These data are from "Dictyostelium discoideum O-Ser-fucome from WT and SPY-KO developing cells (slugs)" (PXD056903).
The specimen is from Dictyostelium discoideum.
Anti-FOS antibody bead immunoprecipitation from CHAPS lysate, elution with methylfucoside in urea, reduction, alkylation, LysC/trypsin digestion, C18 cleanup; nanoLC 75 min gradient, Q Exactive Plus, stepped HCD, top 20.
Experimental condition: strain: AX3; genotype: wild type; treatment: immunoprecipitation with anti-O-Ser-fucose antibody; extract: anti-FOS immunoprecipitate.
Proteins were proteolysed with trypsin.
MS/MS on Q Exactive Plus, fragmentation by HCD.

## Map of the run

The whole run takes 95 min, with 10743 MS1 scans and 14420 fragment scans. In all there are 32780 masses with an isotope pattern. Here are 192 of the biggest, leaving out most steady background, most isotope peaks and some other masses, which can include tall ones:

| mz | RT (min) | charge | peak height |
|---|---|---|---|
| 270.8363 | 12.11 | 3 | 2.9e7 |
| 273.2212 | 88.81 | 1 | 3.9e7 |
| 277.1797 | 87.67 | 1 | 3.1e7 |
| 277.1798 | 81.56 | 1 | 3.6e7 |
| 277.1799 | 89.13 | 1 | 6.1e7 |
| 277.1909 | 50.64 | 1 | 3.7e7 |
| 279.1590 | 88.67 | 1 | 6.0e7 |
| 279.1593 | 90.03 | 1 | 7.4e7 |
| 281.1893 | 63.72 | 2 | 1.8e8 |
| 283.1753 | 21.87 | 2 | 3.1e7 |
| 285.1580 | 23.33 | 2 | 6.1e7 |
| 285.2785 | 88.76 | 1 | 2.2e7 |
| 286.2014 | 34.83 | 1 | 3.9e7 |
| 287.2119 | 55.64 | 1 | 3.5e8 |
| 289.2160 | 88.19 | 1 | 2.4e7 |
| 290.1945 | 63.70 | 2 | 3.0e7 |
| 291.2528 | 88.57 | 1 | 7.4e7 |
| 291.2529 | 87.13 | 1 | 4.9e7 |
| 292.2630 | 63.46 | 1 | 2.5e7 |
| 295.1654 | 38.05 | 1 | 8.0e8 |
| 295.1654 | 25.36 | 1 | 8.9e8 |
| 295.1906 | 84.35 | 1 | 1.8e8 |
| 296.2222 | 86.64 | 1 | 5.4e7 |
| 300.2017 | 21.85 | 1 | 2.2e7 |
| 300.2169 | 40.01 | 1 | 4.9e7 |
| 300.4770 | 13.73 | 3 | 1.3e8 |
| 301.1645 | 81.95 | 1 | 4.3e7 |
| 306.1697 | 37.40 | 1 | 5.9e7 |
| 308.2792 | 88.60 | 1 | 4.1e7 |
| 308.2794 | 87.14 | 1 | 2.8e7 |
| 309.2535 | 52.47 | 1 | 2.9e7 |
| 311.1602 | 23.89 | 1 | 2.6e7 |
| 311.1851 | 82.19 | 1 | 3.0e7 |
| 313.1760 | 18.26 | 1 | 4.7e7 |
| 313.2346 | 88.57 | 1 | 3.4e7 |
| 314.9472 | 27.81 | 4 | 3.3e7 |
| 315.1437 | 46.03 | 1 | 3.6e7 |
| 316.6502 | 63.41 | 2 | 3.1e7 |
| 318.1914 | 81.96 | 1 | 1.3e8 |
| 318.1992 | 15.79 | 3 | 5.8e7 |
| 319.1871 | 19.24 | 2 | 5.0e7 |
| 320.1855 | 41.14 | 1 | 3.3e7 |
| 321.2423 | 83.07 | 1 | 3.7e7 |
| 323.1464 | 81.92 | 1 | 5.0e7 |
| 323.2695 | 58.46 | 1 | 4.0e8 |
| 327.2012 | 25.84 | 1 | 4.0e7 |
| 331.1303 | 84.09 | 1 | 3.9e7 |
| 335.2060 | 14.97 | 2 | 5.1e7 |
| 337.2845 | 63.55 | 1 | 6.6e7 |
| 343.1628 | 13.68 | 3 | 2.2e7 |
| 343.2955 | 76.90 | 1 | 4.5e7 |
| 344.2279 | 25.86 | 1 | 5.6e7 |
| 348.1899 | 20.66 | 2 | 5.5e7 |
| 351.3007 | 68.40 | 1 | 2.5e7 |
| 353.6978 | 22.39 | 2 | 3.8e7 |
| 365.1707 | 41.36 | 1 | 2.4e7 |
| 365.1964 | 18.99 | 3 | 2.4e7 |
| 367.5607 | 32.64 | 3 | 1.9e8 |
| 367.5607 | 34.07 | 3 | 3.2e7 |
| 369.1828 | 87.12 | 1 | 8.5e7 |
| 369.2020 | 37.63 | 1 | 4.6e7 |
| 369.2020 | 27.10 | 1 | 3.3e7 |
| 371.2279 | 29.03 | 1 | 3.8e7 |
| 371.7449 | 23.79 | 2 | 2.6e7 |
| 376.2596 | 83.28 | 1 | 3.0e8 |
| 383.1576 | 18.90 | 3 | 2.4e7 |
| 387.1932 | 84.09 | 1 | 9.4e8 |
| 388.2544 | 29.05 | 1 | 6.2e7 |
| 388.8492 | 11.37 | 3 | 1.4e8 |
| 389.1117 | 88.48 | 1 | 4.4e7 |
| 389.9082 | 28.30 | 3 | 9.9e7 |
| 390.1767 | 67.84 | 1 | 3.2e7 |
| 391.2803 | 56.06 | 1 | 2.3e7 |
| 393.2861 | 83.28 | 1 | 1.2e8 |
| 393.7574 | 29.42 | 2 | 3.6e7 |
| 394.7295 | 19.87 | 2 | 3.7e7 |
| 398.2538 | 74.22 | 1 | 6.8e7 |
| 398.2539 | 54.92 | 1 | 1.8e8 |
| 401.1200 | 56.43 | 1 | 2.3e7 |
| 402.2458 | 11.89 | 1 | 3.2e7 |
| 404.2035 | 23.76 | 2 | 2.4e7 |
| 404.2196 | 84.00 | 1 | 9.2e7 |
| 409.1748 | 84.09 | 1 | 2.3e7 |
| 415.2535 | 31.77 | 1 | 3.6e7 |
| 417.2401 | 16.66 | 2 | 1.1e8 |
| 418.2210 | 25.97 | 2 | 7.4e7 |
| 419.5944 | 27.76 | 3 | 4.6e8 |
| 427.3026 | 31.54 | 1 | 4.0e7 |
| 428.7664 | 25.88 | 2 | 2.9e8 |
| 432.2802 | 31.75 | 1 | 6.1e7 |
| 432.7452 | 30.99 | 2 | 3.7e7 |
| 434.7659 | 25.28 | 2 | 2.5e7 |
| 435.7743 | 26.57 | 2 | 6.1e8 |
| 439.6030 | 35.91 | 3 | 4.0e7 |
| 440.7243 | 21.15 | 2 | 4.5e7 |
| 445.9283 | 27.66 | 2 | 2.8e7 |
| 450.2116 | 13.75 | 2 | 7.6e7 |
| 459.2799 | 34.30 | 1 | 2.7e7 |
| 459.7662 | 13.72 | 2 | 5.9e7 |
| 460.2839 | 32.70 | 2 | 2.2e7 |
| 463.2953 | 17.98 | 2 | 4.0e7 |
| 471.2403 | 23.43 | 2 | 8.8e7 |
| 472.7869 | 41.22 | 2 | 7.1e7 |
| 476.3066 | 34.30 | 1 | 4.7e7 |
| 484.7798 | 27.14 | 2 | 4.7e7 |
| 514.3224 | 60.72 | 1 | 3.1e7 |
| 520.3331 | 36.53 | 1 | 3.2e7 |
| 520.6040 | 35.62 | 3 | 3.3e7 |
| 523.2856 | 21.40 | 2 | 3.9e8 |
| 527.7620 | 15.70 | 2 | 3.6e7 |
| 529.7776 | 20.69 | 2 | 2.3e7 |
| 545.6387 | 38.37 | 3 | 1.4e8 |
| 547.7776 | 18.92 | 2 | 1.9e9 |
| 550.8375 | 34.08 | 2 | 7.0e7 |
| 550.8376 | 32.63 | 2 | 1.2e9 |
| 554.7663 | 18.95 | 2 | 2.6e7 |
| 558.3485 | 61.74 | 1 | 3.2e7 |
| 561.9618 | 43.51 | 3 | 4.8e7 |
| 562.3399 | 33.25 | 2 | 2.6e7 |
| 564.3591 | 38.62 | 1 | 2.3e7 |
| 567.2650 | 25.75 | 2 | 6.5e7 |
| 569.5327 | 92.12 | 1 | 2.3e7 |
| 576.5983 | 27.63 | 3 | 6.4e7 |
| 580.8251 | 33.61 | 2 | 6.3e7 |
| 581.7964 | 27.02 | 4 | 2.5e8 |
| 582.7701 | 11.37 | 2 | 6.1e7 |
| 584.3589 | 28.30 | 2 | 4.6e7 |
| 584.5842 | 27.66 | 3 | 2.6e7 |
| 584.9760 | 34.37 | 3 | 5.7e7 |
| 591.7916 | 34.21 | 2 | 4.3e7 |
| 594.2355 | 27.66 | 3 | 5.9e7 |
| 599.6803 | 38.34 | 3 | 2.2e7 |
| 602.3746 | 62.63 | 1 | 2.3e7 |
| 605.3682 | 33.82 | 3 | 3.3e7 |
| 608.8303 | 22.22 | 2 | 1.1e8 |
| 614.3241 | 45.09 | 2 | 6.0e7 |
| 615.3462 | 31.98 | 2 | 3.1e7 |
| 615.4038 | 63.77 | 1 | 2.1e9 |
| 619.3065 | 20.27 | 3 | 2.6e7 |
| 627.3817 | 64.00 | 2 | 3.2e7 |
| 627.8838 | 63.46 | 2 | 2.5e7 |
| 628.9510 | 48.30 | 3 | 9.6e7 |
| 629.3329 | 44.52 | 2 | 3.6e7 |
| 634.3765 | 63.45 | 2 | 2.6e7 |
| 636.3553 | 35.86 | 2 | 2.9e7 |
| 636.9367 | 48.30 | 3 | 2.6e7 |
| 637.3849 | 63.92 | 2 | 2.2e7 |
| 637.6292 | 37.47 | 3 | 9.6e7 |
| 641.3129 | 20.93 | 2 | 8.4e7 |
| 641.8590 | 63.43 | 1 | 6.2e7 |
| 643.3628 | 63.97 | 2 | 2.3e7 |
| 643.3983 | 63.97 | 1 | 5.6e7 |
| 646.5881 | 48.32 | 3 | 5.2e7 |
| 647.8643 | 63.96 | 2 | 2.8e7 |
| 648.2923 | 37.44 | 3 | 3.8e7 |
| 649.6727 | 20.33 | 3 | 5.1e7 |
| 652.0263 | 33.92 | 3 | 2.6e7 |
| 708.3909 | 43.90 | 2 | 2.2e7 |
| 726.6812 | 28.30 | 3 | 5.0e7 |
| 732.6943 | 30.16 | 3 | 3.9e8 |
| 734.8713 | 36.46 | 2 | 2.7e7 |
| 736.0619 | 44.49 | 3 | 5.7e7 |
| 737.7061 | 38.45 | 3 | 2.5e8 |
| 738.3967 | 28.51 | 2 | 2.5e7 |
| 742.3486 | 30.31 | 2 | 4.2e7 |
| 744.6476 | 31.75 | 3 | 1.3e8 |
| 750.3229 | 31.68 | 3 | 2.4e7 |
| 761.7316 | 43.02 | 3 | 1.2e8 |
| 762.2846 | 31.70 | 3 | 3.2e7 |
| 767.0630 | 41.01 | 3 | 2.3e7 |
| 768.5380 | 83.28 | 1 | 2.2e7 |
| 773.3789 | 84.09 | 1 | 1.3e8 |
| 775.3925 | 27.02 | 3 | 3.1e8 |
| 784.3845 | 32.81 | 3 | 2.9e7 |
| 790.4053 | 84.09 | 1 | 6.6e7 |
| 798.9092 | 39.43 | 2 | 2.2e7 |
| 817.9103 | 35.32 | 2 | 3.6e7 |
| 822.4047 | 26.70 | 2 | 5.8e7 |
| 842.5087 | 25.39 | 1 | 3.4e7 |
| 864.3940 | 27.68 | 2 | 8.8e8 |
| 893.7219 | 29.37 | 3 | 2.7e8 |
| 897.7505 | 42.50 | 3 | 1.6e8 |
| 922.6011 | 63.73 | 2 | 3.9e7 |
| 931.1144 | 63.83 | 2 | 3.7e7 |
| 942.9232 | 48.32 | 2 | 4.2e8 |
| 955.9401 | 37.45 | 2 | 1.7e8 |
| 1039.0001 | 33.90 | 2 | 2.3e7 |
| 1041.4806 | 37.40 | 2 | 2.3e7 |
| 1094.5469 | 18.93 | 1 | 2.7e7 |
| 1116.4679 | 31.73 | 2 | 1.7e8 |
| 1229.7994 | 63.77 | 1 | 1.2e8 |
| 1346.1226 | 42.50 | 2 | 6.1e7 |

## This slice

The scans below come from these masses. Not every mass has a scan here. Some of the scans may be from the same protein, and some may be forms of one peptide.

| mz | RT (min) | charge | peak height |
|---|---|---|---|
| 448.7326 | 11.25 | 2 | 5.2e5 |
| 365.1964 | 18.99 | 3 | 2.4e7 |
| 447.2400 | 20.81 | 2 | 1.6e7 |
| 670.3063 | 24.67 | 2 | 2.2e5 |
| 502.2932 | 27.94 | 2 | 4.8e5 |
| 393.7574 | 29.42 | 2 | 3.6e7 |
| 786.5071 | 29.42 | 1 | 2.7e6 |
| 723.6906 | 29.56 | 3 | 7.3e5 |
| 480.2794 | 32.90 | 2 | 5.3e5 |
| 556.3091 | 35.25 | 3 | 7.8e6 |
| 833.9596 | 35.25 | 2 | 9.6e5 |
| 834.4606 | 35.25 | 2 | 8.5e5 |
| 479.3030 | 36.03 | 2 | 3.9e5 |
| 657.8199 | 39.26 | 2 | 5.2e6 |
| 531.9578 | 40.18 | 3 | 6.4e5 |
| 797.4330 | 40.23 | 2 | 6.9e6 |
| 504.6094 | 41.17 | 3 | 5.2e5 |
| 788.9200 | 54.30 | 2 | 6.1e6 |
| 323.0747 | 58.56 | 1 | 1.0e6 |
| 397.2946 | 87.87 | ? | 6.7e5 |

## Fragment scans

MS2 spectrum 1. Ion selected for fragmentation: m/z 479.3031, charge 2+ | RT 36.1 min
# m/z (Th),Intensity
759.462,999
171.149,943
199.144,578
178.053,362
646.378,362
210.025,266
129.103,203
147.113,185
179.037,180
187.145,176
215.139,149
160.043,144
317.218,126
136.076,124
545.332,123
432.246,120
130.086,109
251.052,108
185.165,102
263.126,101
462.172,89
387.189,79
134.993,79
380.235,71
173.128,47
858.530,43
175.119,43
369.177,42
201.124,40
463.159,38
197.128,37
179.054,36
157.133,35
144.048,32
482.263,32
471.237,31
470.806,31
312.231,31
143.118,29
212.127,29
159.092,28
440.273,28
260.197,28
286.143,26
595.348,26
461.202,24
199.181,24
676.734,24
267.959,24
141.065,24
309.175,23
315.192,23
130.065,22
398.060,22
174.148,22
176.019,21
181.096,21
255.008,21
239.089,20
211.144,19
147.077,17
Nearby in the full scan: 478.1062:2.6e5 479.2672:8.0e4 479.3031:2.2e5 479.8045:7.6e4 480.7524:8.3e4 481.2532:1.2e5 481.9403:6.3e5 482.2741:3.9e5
Leading candidate: VVITIDGIK - high
Fragment ions: y1-18 = 129.103; y1-17 = 130.086; y1 = 147.113; a2 = 171.149; int. IT-28 = 187.145; int. IT-18 = 197.128; b2 = 199.144; int. IT = 215.139; y2 = 260.197; b3 = 312.231; y3 = 317.218; y7^2 = 380.235; int. TIDG = 387.189; y4 = 432.246; y5 = 545.332; y6 = 646.378; y7 = 759.462; y8 = 858.530

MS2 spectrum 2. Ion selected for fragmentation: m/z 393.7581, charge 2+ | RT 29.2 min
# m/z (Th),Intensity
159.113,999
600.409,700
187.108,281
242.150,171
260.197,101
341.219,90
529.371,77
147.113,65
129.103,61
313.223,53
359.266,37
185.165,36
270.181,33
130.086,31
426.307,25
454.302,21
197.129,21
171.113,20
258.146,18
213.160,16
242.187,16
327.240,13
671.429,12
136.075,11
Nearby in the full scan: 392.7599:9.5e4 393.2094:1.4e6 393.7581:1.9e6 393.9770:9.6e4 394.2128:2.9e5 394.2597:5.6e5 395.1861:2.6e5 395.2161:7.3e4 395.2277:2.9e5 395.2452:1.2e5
Leading candidate: SVAGLVLK - high
Fragment ions: y1-18 = 129.103; y1-17 = 130.086; y1 = 147.113; a2 = 159.113; int. VA = 171.113; int. LV-28 = 185.165; b2 = 187.108; int. LV = 213.160; int. AGL = 242.150; y2-18 = 242.187; b3 = 258.146; y2 = 260.197; int. GLV = 270.181; int. VAGL = 341.219; y3 = 359.266; y5 = 529.371; y6 = 600.409

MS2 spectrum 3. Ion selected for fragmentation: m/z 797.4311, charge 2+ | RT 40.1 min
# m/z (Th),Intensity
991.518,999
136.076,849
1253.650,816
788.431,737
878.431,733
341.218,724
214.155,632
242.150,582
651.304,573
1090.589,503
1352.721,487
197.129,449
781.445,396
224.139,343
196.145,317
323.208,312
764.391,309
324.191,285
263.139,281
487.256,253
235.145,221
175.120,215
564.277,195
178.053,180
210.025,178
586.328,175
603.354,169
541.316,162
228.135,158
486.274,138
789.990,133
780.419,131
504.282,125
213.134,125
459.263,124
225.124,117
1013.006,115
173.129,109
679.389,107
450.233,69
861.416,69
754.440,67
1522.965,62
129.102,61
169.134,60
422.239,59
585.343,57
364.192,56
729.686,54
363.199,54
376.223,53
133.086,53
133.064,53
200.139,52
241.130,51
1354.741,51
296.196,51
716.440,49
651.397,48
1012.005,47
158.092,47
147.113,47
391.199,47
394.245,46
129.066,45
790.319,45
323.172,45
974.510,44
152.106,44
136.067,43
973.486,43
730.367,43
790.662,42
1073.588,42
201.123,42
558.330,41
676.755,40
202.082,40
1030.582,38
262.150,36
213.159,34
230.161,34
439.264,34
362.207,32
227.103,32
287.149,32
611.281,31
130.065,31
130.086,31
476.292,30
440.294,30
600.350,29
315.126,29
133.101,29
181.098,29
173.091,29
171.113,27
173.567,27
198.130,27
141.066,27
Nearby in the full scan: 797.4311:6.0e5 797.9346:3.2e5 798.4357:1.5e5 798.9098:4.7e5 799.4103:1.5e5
Leading candidate: QLVYVLNLSNSTSR - high
Fragment ions: Y immonium = 136.076; y1-17 = 158.092; int. LS-28 = 173.129; y1 = 175.120; int. LN-28 = 200.139; int. LS = 201.123; int. SN = 202.082; int. LV = 213.159; a2 = 214.155; b2-18 = 224.139; b2-17 = 225.124; int. LN = 228.135; int. VY-28 = 235.145; b2 = 242.150; y2 = 262.150; int. VY = 263.139; b3-18 = 323.208; b3-17 = 324.191; b3 = 341.218; int. VYV = 362.207; y3 = 363.199; int. LVY = 376.223; y4 = 450.233; b4-18 = 486.274; b4-17 = 487.256; b4 = 504.282; y5 = 564.277; b5-18 = 585.343; b5-17 = 586.328; b5 = 603.354; y6 = 651.304; b6 = 716.440; y7 = 764.391; prec-18^2 = 788.431; y8-17 = 861.416; y8 = 878.431; y9 = 991.518; b9 = 1030.582; y10 = 1090.589; y11 = 1253.650; y12 = 1352.721

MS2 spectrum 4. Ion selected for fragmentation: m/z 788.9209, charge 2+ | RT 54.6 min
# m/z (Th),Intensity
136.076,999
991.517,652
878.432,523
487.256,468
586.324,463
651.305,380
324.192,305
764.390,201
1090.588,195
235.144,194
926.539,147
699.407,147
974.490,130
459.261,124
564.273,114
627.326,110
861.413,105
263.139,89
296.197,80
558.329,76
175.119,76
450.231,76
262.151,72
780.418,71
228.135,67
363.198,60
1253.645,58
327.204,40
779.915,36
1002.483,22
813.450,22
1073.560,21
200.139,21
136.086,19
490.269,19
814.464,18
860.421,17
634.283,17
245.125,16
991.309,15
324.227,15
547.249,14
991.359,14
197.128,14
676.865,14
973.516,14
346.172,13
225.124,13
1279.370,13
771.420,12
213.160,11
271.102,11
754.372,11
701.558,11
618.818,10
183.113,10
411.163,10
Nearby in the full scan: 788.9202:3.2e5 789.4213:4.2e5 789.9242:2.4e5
Compared with scan 3, the neutral mass is about 17.02 Da lighter. The peaks in common include scan 3's y4, y5, y6, y7, y8, y9, y10 and y11. Moved by the same mass: that scan's b2 to 225.124, b3 to 324.192, b4 to 487.256, b5 to 586.324, b6 to 699.407.
Leading candidate: [-17.0265]-QLVYVLNLSNSTSR - high
Fragment ions: Y immonium = 136.076; y1 = 175.119; a2 = 197.128; int. LN-28 = 200.139; int. LV = 213.160; b2 = 225.124; int. LN = 228.135; int. VY-28 = 235.144; y2-17 = 245.125; y2 = 262.151; int. VY = 263.139; a3 = 296.197; b3 = 324.192; int. VLN = 327.204; y3-17 = 346.172; y3 = 363.198; y4 = 450.231; a4 = 459.261; b4 = 487.256; int. YVLN = 490.269; y5-17 = 547.249; a5 = 558.329; y5 = 564.273; b5 = 586.324; y11-17^2 = 618.818; y11^2 = 627.326; y6-17 = 634.283; y6 = 651.305; y12^2 = 676.865; b6 = 699.407; y7 = 764.390; prec-18^2 = 779.915; b7 = 813.450; y8-18 = 860.421; y8-17 = 861.413; y8 = 878.432; b8 = 926.539; y9-18 = 973.516; y9-17 = 974.490; y9 = 991.517; y10-17 = 1073.560; y10 = 1090.588; y11 = 1253.645

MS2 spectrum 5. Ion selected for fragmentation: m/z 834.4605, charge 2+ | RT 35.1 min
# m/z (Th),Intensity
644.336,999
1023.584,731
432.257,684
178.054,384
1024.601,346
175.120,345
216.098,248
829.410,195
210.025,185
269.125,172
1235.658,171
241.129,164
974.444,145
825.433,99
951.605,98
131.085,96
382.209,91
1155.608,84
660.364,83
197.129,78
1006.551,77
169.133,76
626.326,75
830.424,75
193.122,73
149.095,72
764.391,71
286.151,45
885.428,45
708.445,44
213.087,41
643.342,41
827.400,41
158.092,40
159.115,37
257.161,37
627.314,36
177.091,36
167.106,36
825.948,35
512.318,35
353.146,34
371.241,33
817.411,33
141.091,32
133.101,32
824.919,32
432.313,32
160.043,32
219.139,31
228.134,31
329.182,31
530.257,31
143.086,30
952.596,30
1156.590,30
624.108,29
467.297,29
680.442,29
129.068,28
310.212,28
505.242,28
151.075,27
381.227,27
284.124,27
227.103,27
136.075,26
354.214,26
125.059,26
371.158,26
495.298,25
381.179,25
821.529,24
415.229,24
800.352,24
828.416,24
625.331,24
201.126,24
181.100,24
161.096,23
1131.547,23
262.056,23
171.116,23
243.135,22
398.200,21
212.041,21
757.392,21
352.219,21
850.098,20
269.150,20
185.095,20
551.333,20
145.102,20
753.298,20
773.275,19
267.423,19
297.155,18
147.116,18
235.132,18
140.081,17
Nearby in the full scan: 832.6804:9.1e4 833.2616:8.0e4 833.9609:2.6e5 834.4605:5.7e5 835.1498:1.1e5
Leading candidate: REILPVLSDPDASVR picked at isotope +1 - high
Fragment ions: y1-17 = 158.092; int. PV-28 = 169.133; y1 = 175.120; int. PV = 197.129; int. DP = 213.087; int. EI = 243.135; y2-17 = 257.161; b2-17 = 269.125; int. PDA = 284.124; b2 = 286.151; int. LPV = 310.212; int. PDAS = 371.158; a3 = 371.241; b3-18 = 381.227; b3-17 = 382.209; y4-17 = 415.229; y4 = 432.257; b4-17 = 495.298; b4 = 512.318; y5-17 = 530.257; y6-18 = 626.326; y6-17 = 627.314; y6 = 644.336; a6 = 680.442; b6 = 708.445; b7 = 821.529; prec-17^2 = 825.433; b9-17 = 1006.551; b9 = 1023.584; y11 = 1155.608; b11 = 1235.658

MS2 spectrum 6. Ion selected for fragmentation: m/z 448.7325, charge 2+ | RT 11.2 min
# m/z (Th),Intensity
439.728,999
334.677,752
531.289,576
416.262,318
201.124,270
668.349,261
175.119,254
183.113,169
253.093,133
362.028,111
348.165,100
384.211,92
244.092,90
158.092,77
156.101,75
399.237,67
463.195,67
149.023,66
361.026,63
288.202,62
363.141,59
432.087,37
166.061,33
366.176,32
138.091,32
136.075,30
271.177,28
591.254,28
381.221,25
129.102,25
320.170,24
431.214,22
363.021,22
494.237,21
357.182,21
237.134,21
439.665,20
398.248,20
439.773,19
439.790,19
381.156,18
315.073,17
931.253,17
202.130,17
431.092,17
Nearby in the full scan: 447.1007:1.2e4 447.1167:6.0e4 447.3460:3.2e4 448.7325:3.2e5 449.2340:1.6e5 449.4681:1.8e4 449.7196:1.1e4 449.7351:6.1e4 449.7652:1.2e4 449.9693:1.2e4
Leading candidate: EVHDQIR - high
Fragment ions: y1-17 = 158.092; y1 = 175.119; a2 = 201.124; a2 13C = 202.130; int. VH = 237.134; int. DQ = 244.092; int. HD = 253.093; y2-17 = 271.177; y2 = 288.202; y5^2 = 334.677; b3-18 = 348.165; b3 = 366.176; y6^2 = 384.211; y3-18 = 398.248; y3-17 = 399.237; y3 = 416.262; prec-18^2 = 439.728; b4-18 = 463.195; int. HDQI = 494.237; y4 = 531.289; b5-18 = 591.254; y5 = 668.349

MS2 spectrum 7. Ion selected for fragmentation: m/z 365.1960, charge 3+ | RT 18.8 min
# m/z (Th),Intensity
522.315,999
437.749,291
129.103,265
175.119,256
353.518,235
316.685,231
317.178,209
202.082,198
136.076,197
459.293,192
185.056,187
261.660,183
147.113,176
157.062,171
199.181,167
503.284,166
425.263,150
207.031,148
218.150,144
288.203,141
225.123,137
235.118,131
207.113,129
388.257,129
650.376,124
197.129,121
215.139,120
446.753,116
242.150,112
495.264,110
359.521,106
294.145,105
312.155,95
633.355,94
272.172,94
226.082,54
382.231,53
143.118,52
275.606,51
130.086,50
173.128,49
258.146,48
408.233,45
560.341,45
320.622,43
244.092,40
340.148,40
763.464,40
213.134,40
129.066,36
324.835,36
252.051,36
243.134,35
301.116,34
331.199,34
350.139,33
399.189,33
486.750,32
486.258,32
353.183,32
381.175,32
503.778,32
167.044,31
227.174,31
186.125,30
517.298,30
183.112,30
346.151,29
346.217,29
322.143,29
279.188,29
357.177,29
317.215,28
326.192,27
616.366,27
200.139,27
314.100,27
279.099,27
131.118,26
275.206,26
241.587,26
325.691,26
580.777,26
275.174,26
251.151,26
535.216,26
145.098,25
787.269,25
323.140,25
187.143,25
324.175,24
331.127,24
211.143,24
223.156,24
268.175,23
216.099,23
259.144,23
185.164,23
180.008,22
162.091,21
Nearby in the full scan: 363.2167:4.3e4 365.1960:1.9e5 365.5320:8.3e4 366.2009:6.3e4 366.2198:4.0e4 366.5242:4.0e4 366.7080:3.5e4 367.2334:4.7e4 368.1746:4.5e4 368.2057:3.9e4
Leading candidate: SNELQPHIR - high
Fragment ions: y1 = 175.119; b2-17 = 185.056; b2 = 202.082; y3^2 = 213.134; int. EL-28 = 215.139; int. NE-28 = 216.099; int. HI-28 = 223.156; int. EL-18 = 225.123; int. NE-18 = 226.082; int. PH = 235.118; int. LQ = 242.150; int. EL = 243.134; int. NE = 244.092; int. HI = 251.151; y4^2 = 261.660; y2 = 288.203; b3-17 = 314.100; y5-17^2 = 317.178; y5^2 = 325.691; b3 = 331.127; int. NEL = 357.177; prec-17^3 = 359.521; y6^2 = 382.231; y3-17 = 408.233; y3 = 425.263; y7-18^2 = 437.749; y7^2 = 446.753; y8-17^2 = 495.264; y8^2 = 503.778; y4 = 522.315; y5-17 = 633.355; y5 = 650.376; y6 = 763.464

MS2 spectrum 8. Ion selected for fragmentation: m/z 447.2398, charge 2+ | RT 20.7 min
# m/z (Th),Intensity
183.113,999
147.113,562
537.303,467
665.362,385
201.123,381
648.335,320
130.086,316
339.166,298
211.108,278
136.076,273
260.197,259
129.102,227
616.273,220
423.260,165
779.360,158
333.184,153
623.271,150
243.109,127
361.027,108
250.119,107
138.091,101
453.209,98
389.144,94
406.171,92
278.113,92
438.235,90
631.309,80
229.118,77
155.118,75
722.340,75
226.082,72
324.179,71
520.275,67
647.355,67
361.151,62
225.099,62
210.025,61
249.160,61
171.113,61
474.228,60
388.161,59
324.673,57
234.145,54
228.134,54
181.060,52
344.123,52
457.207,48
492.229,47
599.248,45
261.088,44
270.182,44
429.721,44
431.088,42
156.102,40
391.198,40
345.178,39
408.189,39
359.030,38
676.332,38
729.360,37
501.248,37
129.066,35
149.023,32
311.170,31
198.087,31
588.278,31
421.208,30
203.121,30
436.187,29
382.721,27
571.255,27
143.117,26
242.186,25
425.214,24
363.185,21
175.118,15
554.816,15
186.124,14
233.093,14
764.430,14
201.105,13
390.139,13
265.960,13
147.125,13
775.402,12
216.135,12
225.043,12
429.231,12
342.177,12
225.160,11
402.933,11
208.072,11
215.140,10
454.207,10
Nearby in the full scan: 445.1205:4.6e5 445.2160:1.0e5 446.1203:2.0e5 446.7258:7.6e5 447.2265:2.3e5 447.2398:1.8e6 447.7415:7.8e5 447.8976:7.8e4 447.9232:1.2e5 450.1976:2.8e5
Leading candidate: EVQNYIK - high
Fragment ions: y1-18 = 129.102; y1-17 = 130.086; Y immonium = 136.076; y1 = 147.113; a2 = 201.123; b2-18 = 211.108; int. VQ = 228.134; b2 = 229.118; y2-18 = 242.186; int. QN = 243.109; int. NY-28 = 250.119; y2 = 260.197; int. NY = 278.113; y5-17^2 = 324.673; y5^2 = 333.184; b3-18 = 339.166; int. VQN = 342.177; y6^2 = 382.721; int. NYI = 391.198; int. QNY = 406.171; y3 = 423.260; prec-18^2 = 438.235; b4-18 = 453.209; y4-17 = 520.275; y4 = 537.303; b5-18 = 616.273; y5-17 = 648.335; y5 = 665.362; b6-18 = 729.360; y6 = 764.430
Probable co-eluting peptide: LGVMEESK (2+), giving b2 = 171.113; y2 = 234.145; b3 = 270.182; y3 = 363.185; y4 = 492.229; y5 = 623.271; y6 = 722.340; y7 = 779.360

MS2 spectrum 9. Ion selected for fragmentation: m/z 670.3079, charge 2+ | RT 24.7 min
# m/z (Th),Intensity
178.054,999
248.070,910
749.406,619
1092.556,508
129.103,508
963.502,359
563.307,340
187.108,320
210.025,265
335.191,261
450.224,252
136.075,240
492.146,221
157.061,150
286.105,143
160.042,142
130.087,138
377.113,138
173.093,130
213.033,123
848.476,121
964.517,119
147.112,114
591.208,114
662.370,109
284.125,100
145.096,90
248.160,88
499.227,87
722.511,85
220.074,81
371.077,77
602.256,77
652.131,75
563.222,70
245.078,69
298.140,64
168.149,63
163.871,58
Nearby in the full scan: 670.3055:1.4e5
Leading candidate: SC[+57.0215]EDVSVIDSTK - high
Fragment ions: y1-18 = 129.103; y1-17 = 130.087; y1 = 147.112; int. VS = 187.108; a2 = 220.074; int. ED = 245.078; b2 = 248.070; y2 = 248.160; y3 = 335.191; b3 = 377.113; y4 = 450.224; b4 = 492.146; y5 = 563.307; b5 = 591.208; y6 = 662.370; y7 = 749.406; y8 = 848.476; y9 = 963.502; y10 = 1092.556

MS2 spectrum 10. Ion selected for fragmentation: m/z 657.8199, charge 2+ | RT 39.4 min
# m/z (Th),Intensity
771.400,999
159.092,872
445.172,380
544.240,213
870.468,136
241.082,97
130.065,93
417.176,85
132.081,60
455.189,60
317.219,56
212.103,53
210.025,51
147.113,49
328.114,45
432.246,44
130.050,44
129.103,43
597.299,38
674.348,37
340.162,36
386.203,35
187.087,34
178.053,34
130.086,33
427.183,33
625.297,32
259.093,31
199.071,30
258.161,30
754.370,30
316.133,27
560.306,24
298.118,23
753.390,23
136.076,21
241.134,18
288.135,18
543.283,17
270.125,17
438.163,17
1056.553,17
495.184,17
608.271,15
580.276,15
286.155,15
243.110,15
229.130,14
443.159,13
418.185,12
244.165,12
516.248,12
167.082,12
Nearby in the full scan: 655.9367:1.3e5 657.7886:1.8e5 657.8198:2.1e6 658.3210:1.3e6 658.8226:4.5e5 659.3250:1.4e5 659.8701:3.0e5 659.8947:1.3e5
Leading candidate: [+42.0106]-SEWVPNQDGLK - high
Fragment ions: y1-18 = 129.103; b1 = 130.050; y1-17 = 130.086; y1 = 147.113; W immonium = 159.092; int. PN = 212.103; b2-18 = 241.082; int. NQ = 243.110; int. WV-28 = 258.161; b2 = 259.093; int. WV = 286.155; y3 = 317.219; int. PNQ = 340.162; y7^2 = 386.203; a3 = 417.176; y4 = 432.246; b3 = 445.172; int. PNQD = 455.189; a4 = 516.248; y5-17 = 543.283; b4 = 544.240; y5 = 560.306; int. PNQDGL = 625.297; y6 = 674.348; y7-18 = 753.390; y7-17 = 754.370; y7 = 771.400; y8 = 870.468; y9 = 1056.553

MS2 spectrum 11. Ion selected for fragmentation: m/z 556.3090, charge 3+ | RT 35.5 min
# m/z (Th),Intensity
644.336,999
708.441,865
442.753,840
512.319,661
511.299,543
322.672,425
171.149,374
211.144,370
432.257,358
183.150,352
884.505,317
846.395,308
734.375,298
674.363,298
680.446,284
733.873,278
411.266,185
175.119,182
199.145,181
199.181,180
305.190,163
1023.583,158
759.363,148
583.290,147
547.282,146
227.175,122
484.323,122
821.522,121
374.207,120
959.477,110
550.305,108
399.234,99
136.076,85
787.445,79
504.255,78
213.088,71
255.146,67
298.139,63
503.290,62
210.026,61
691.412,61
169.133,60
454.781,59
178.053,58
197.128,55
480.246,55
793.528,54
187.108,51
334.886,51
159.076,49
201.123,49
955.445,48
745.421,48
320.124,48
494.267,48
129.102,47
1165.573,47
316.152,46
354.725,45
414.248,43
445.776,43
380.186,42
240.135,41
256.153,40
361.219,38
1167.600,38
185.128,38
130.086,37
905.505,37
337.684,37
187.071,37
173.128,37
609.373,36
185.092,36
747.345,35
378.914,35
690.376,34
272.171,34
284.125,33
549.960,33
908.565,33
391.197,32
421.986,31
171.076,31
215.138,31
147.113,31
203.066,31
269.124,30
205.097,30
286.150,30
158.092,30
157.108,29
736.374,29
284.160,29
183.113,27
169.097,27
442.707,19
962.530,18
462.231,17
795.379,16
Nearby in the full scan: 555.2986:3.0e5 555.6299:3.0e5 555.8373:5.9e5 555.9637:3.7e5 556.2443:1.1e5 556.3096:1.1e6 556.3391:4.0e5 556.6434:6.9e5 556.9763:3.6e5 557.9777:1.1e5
Leading candidate: REILPVLSDPDASVR - high
Fragment ions: y1-18 = 157.108; y1-17 = 158.092; int. AS = 159.076; int. SV-18 = 169.097; int. PV-28 = 169.133; int. LS-28 = 173.128; y1 = 175.119; int. LS-18 = 183.113; int. LP-28 = 183.150; int. DP-28 = 185.092; int. DA = 187.071; int. SV = 187.108; int. PV = 197.128; int. IL-28 = 199.181; int. LS = 201.123; int. SD = 203.066; int. LP = 211.144; int. DP = 213.088; int. IL = 227.175; b2-17 = 269.124; int. PDA = 284.125; b2 = 286.150; int. LSD-18 = 298.139; b5^2 = 305.190; int. LSD = 316.152; y6^2 = 322.672; b6^2 = 354.725; y3 = 361.219; y7^2 = 380.186; b3 = 399.234; b7^2 = 411.266; y4-18 = 414.248; y4 = 432.257; b8-18^2 = 445.776; b8^2 = 454.781; y9^2 = 480.246; a4 = 484.323; b9-18^2 = 503.290; b4 = 512.319; y5 = 547.282; prec-18^3 = 550.305; b5 = 609.373; y6 = 644.336; a6 = 680.446; b6-17 = 691.412; b6 = 708.441; y7 = 759.363; a7 = 793.528; b7 = 821.522; y8 = 846.395; b8 = 908.565; y9 = 959.477; b9 = 1023.583

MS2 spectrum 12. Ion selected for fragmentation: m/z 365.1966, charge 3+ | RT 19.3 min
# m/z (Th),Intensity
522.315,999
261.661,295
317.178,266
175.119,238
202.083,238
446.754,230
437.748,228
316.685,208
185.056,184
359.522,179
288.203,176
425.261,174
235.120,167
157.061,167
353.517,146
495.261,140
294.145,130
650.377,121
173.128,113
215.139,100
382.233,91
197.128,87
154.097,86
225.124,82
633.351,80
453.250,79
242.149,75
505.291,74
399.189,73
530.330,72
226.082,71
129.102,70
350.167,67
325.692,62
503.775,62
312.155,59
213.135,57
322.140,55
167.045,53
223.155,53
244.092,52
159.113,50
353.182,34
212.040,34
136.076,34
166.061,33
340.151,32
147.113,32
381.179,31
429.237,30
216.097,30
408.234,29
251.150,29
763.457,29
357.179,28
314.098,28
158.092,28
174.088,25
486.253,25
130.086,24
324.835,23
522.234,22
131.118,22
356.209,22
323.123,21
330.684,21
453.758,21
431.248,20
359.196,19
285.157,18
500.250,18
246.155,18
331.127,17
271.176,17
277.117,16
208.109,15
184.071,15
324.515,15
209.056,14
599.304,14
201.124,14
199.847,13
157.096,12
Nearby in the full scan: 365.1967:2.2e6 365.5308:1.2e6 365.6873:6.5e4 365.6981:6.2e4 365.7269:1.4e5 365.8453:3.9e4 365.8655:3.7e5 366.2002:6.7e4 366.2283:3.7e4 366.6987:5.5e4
The same precursor as scan 7. Shared peaks include scan 7's y4, y4^2, y5, y5^2, y6, y6^2, y7^2 and y8^2.
Leading candidate: SNELQPHIR - high
Fragment ions: y1-17 = 158.092; a2 = 174.088; y1 = 175.119; b2-18 = 184.071; b2-17 = 185.056; b2 = 202.083; y3^2 = 213.135; int. NE-28 = 216.097; int. HI-28 = 223.155; int. NE-18 = 226.082; int. PH = 235.120; int. LQ = 242.149; int. NE = 244.092; int. HI = 251.150; y4^2 = 261.661; y2-17 = 271.176; y2 = 288.203; b3-17 = 314.098; y5-17^2 = 317.178; y5^2 = 325.692; b3 = 331.127; int. NEL = 357.179; prec-18^3 = 359.196; prec-17^3 = 359.522; y6^2 = 382.233; y3-17 = 408.234; y3 = 425.261; y7-18^2 = 437.748; y7^2 = 446.754; y8-17^2 = 495.261; y8^2 = 503.775; y4-17 = 505.291; y4 = 522.315; y5-17 = 633.351; y5 = 650.377; y6 = 763.457

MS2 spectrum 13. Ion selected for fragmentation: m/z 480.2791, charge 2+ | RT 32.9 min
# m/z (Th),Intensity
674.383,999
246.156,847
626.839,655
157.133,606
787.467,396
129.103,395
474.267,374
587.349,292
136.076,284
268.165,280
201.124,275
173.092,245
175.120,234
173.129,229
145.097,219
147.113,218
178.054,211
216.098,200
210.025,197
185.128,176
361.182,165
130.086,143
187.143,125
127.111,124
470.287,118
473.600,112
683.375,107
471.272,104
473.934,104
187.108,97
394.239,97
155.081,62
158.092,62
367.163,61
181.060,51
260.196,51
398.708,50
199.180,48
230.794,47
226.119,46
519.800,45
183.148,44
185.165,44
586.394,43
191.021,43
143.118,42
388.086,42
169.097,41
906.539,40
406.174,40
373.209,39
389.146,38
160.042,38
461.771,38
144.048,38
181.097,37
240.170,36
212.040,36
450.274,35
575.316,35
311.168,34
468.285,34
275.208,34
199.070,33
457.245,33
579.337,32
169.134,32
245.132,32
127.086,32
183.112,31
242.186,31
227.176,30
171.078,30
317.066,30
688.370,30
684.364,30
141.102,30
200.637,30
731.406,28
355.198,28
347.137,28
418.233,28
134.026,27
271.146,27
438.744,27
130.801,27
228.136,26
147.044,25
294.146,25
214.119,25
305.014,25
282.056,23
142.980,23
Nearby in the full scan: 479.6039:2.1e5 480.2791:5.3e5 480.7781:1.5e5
Leading candidate: ATISLLDAR - high
Fragment ions: a2 = 145.097; b2-18 = 155.081; y1-17 = 158.092; b2 = 173.092; int. IS-28 = 173.129; y1 = 175.120; int. IS-18 = 183.112; int. LL-28 = 199.180; int. IS = 201.124; int. LL = 227.176; y2 = 246.156; b3-18 = 268.165; b4-18 = 355.198; y3 = 361.182; b4 = 373.209; y7^2 = 394.239; y4-17 = 457.245; b5-18 = 468.285; prec-18^2 = 471.272; y4 = 474.267; y5 = 587.349; y6 = 674.383; y7 = 787.467

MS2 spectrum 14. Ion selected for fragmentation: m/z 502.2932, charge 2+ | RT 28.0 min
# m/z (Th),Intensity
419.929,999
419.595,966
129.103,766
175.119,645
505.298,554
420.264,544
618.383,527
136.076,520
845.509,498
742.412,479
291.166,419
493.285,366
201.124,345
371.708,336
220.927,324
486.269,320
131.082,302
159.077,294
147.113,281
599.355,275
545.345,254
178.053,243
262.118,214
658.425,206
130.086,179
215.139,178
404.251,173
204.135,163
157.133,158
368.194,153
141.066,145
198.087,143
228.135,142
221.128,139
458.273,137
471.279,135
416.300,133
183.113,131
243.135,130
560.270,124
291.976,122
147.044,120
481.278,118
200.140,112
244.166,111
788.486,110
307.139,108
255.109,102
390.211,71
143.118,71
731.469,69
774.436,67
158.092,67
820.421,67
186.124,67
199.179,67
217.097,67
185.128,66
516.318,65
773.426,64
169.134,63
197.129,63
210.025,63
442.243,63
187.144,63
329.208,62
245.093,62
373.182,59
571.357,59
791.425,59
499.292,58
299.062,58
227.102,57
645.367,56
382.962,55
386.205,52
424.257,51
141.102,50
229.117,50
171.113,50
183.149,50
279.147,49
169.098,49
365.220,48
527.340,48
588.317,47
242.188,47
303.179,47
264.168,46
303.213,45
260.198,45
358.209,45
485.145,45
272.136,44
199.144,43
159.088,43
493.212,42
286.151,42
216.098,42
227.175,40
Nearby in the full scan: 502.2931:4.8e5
Leading candidate: GTGGLITISGK - high
Fragment ions: y1-18 = 129.103; y1-17 = 130.086; a2 = 131.082; b2-18 = 141.066; y1 = 147.113; b2 = 159.077; y2-18 = 186.124; b3-18 = 198.087; y2 = 204.135; b3 = 216.098; int. GGL = 228.135; b4-18 = 255.109; y3 = 291.166; a5 = 358.209; b5-18 = 368.194; b5 = 386.205; y4 = 404.251; b6-18 = 481.278; prec-18^2 = 493.285; b6 = 499.292; y5 = 505.298; y6 = 618.383; y7 = 731.469; y8 = 788.486; y9 = 845.509

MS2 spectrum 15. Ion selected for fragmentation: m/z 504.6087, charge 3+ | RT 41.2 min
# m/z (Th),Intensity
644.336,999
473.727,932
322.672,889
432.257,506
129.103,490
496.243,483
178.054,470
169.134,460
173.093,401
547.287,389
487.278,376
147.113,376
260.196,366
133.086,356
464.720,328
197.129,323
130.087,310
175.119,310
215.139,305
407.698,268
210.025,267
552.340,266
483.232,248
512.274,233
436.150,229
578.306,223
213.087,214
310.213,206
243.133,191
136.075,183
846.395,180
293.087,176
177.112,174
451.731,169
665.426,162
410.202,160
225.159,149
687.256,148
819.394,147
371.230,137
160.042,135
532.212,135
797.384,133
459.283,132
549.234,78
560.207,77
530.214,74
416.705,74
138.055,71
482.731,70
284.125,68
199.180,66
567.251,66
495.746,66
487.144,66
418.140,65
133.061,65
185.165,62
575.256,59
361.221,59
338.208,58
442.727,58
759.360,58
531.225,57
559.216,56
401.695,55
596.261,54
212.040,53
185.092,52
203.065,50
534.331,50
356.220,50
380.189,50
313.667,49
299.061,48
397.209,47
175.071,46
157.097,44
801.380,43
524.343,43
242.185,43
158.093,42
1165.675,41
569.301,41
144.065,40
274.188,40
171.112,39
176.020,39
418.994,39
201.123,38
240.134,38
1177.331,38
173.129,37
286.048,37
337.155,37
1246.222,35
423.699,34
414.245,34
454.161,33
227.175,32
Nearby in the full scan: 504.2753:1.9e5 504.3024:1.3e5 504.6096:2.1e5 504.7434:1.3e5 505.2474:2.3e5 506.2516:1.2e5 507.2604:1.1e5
Leading candidate: EILPVLSDPDASVR picked at isotope +1 - high
Fragment ions: y1-17 = 158.093; y1 = 175.119; a2 = 215.139; b2 = 243.133; y2 = 274.188; int. PDA = 284.125; int. LPV = 310.213; y6-18^2 = 313.667; y6^2 = 322.672; b3-18 = 338.208; b3 = 356.220; y3 = 361.221; y7^2 = 380.189; y4-18 = 414.245; y8^2 = 423.699; y4 = 432.257; int. PVLSD = 512.274; a5 = 524.343; b5-18 = 534.331; y5 = 547.287; b5 = 552.340; y11-18^2 = 569.301; y11^2 = 578.306; y6 = 644.336; b6 = 665.426; y7 = 759.360; y8 = 846.395

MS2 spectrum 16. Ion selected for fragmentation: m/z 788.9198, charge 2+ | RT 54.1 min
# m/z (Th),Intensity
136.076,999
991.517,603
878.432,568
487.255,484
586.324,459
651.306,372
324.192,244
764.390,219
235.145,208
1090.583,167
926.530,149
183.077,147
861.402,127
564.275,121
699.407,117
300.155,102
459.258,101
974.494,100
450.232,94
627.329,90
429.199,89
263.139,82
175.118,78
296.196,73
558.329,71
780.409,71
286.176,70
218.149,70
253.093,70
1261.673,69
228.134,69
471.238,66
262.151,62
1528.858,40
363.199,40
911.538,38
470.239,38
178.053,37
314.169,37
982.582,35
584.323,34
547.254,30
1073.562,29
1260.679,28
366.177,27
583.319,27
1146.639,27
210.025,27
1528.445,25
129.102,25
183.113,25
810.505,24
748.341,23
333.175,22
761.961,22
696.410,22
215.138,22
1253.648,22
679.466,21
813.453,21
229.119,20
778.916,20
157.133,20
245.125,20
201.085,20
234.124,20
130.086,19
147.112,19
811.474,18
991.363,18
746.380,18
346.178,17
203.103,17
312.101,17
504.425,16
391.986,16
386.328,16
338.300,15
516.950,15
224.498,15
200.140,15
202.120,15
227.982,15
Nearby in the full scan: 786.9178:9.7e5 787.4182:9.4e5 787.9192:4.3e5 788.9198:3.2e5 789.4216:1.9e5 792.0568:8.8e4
Same precursor as scan 4. Shared peaks include scan 4's y5, y6, y7, y8, y9, y10, y11 and y11^2.
Leading candidate: [-17.0265]-QLVYVLNLSNSTSR - high
Fragment ions: Y immonium = 136.076; y1 = 175.118; int. LN-28 = 200.140; int. LN = 228.134; int. VY-28 = 235.145; y2-17 = 245.125; y2 = 262.151; int. VY = 263.139; a3 = 296.196; b3 = 324.192; y3 = 363.199; y4 = 450.232; a4 = 459.258; b4 = 487.255; a5 = 558.329; y5 = 564.275; b5 = 586.324; y11^2 = 627.329; y6 = 651.306; b6 = 699.407; y7-18 = 746.380; y7 = 764.390; prec-17^2 = 780.409; b7 = 813.453; y8-17 = 861.402; y8 = 878.432; b8 = 926.530; y9-17 = 974.494; y9 = 991.517; y10-17 = 1073.562; y10 = 1090.583; y11 = 1253.648

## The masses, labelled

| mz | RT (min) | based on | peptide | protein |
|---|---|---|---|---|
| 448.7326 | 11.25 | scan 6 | EVHDQIR | tnpo |
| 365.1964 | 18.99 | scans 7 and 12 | SNELQPHIR | tnpo |
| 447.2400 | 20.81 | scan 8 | EVQNYIK | tnpo |
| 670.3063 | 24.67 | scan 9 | SC[+57.0215]EDVSVIDSTK | tgrM1 |
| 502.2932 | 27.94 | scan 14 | GTGGLITISGK | tgrM1 |
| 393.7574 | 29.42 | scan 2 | SVAGLVLK | tnpo |
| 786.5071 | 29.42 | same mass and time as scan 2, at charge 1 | SVAGLVLK | tnpo |
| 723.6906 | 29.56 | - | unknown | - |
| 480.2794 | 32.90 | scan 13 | ATISLLDAR | tgrM1 |
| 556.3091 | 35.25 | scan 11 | REILPVLSDPDASVR | tnpo |
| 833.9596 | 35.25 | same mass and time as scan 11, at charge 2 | REILPVLSDPDASVR | tnpo |
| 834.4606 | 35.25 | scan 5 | REILPVLSDPDASVR picked at isotope +1 | tnpo |
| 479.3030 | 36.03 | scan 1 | VVITIDGIK | tgrM1 |
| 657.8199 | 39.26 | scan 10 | [+42.0106]-SEWVPNQDGLK | tnpo |
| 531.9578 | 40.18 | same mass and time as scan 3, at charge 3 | QLVYVLNLSNSTSR | tnpo |
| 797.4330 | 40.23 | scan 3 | QLVYVLNLSNSTSR | tnpo |
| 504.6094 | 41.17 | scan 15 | EILPVLSDPDASVR picked at isotope +1 | tnpo |
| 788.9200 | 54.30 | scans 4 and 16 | [-17.0265]-QLVYVLNLSNSTSR | tnpo |
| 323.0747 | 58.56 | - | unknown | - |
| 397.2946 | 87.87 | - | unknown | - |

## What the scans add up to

- Scans 1, 9, 13 and 14: 4 peptides of IPT/TIG domain-containing protein (tgrM1, Q54IJ6). These scans cover residues 289-299, 347-355, 481-489 and 740-751 of its 853 residues.
- Scans 2, 3, 4, 5, 6, 7, 8, 10, 11, 12, 15 and 16: 8 peptides of Transportin (tnpo, Q55CQ7). These scans cover residues 2-33, 55-71 and 84-105 of its 931 residues.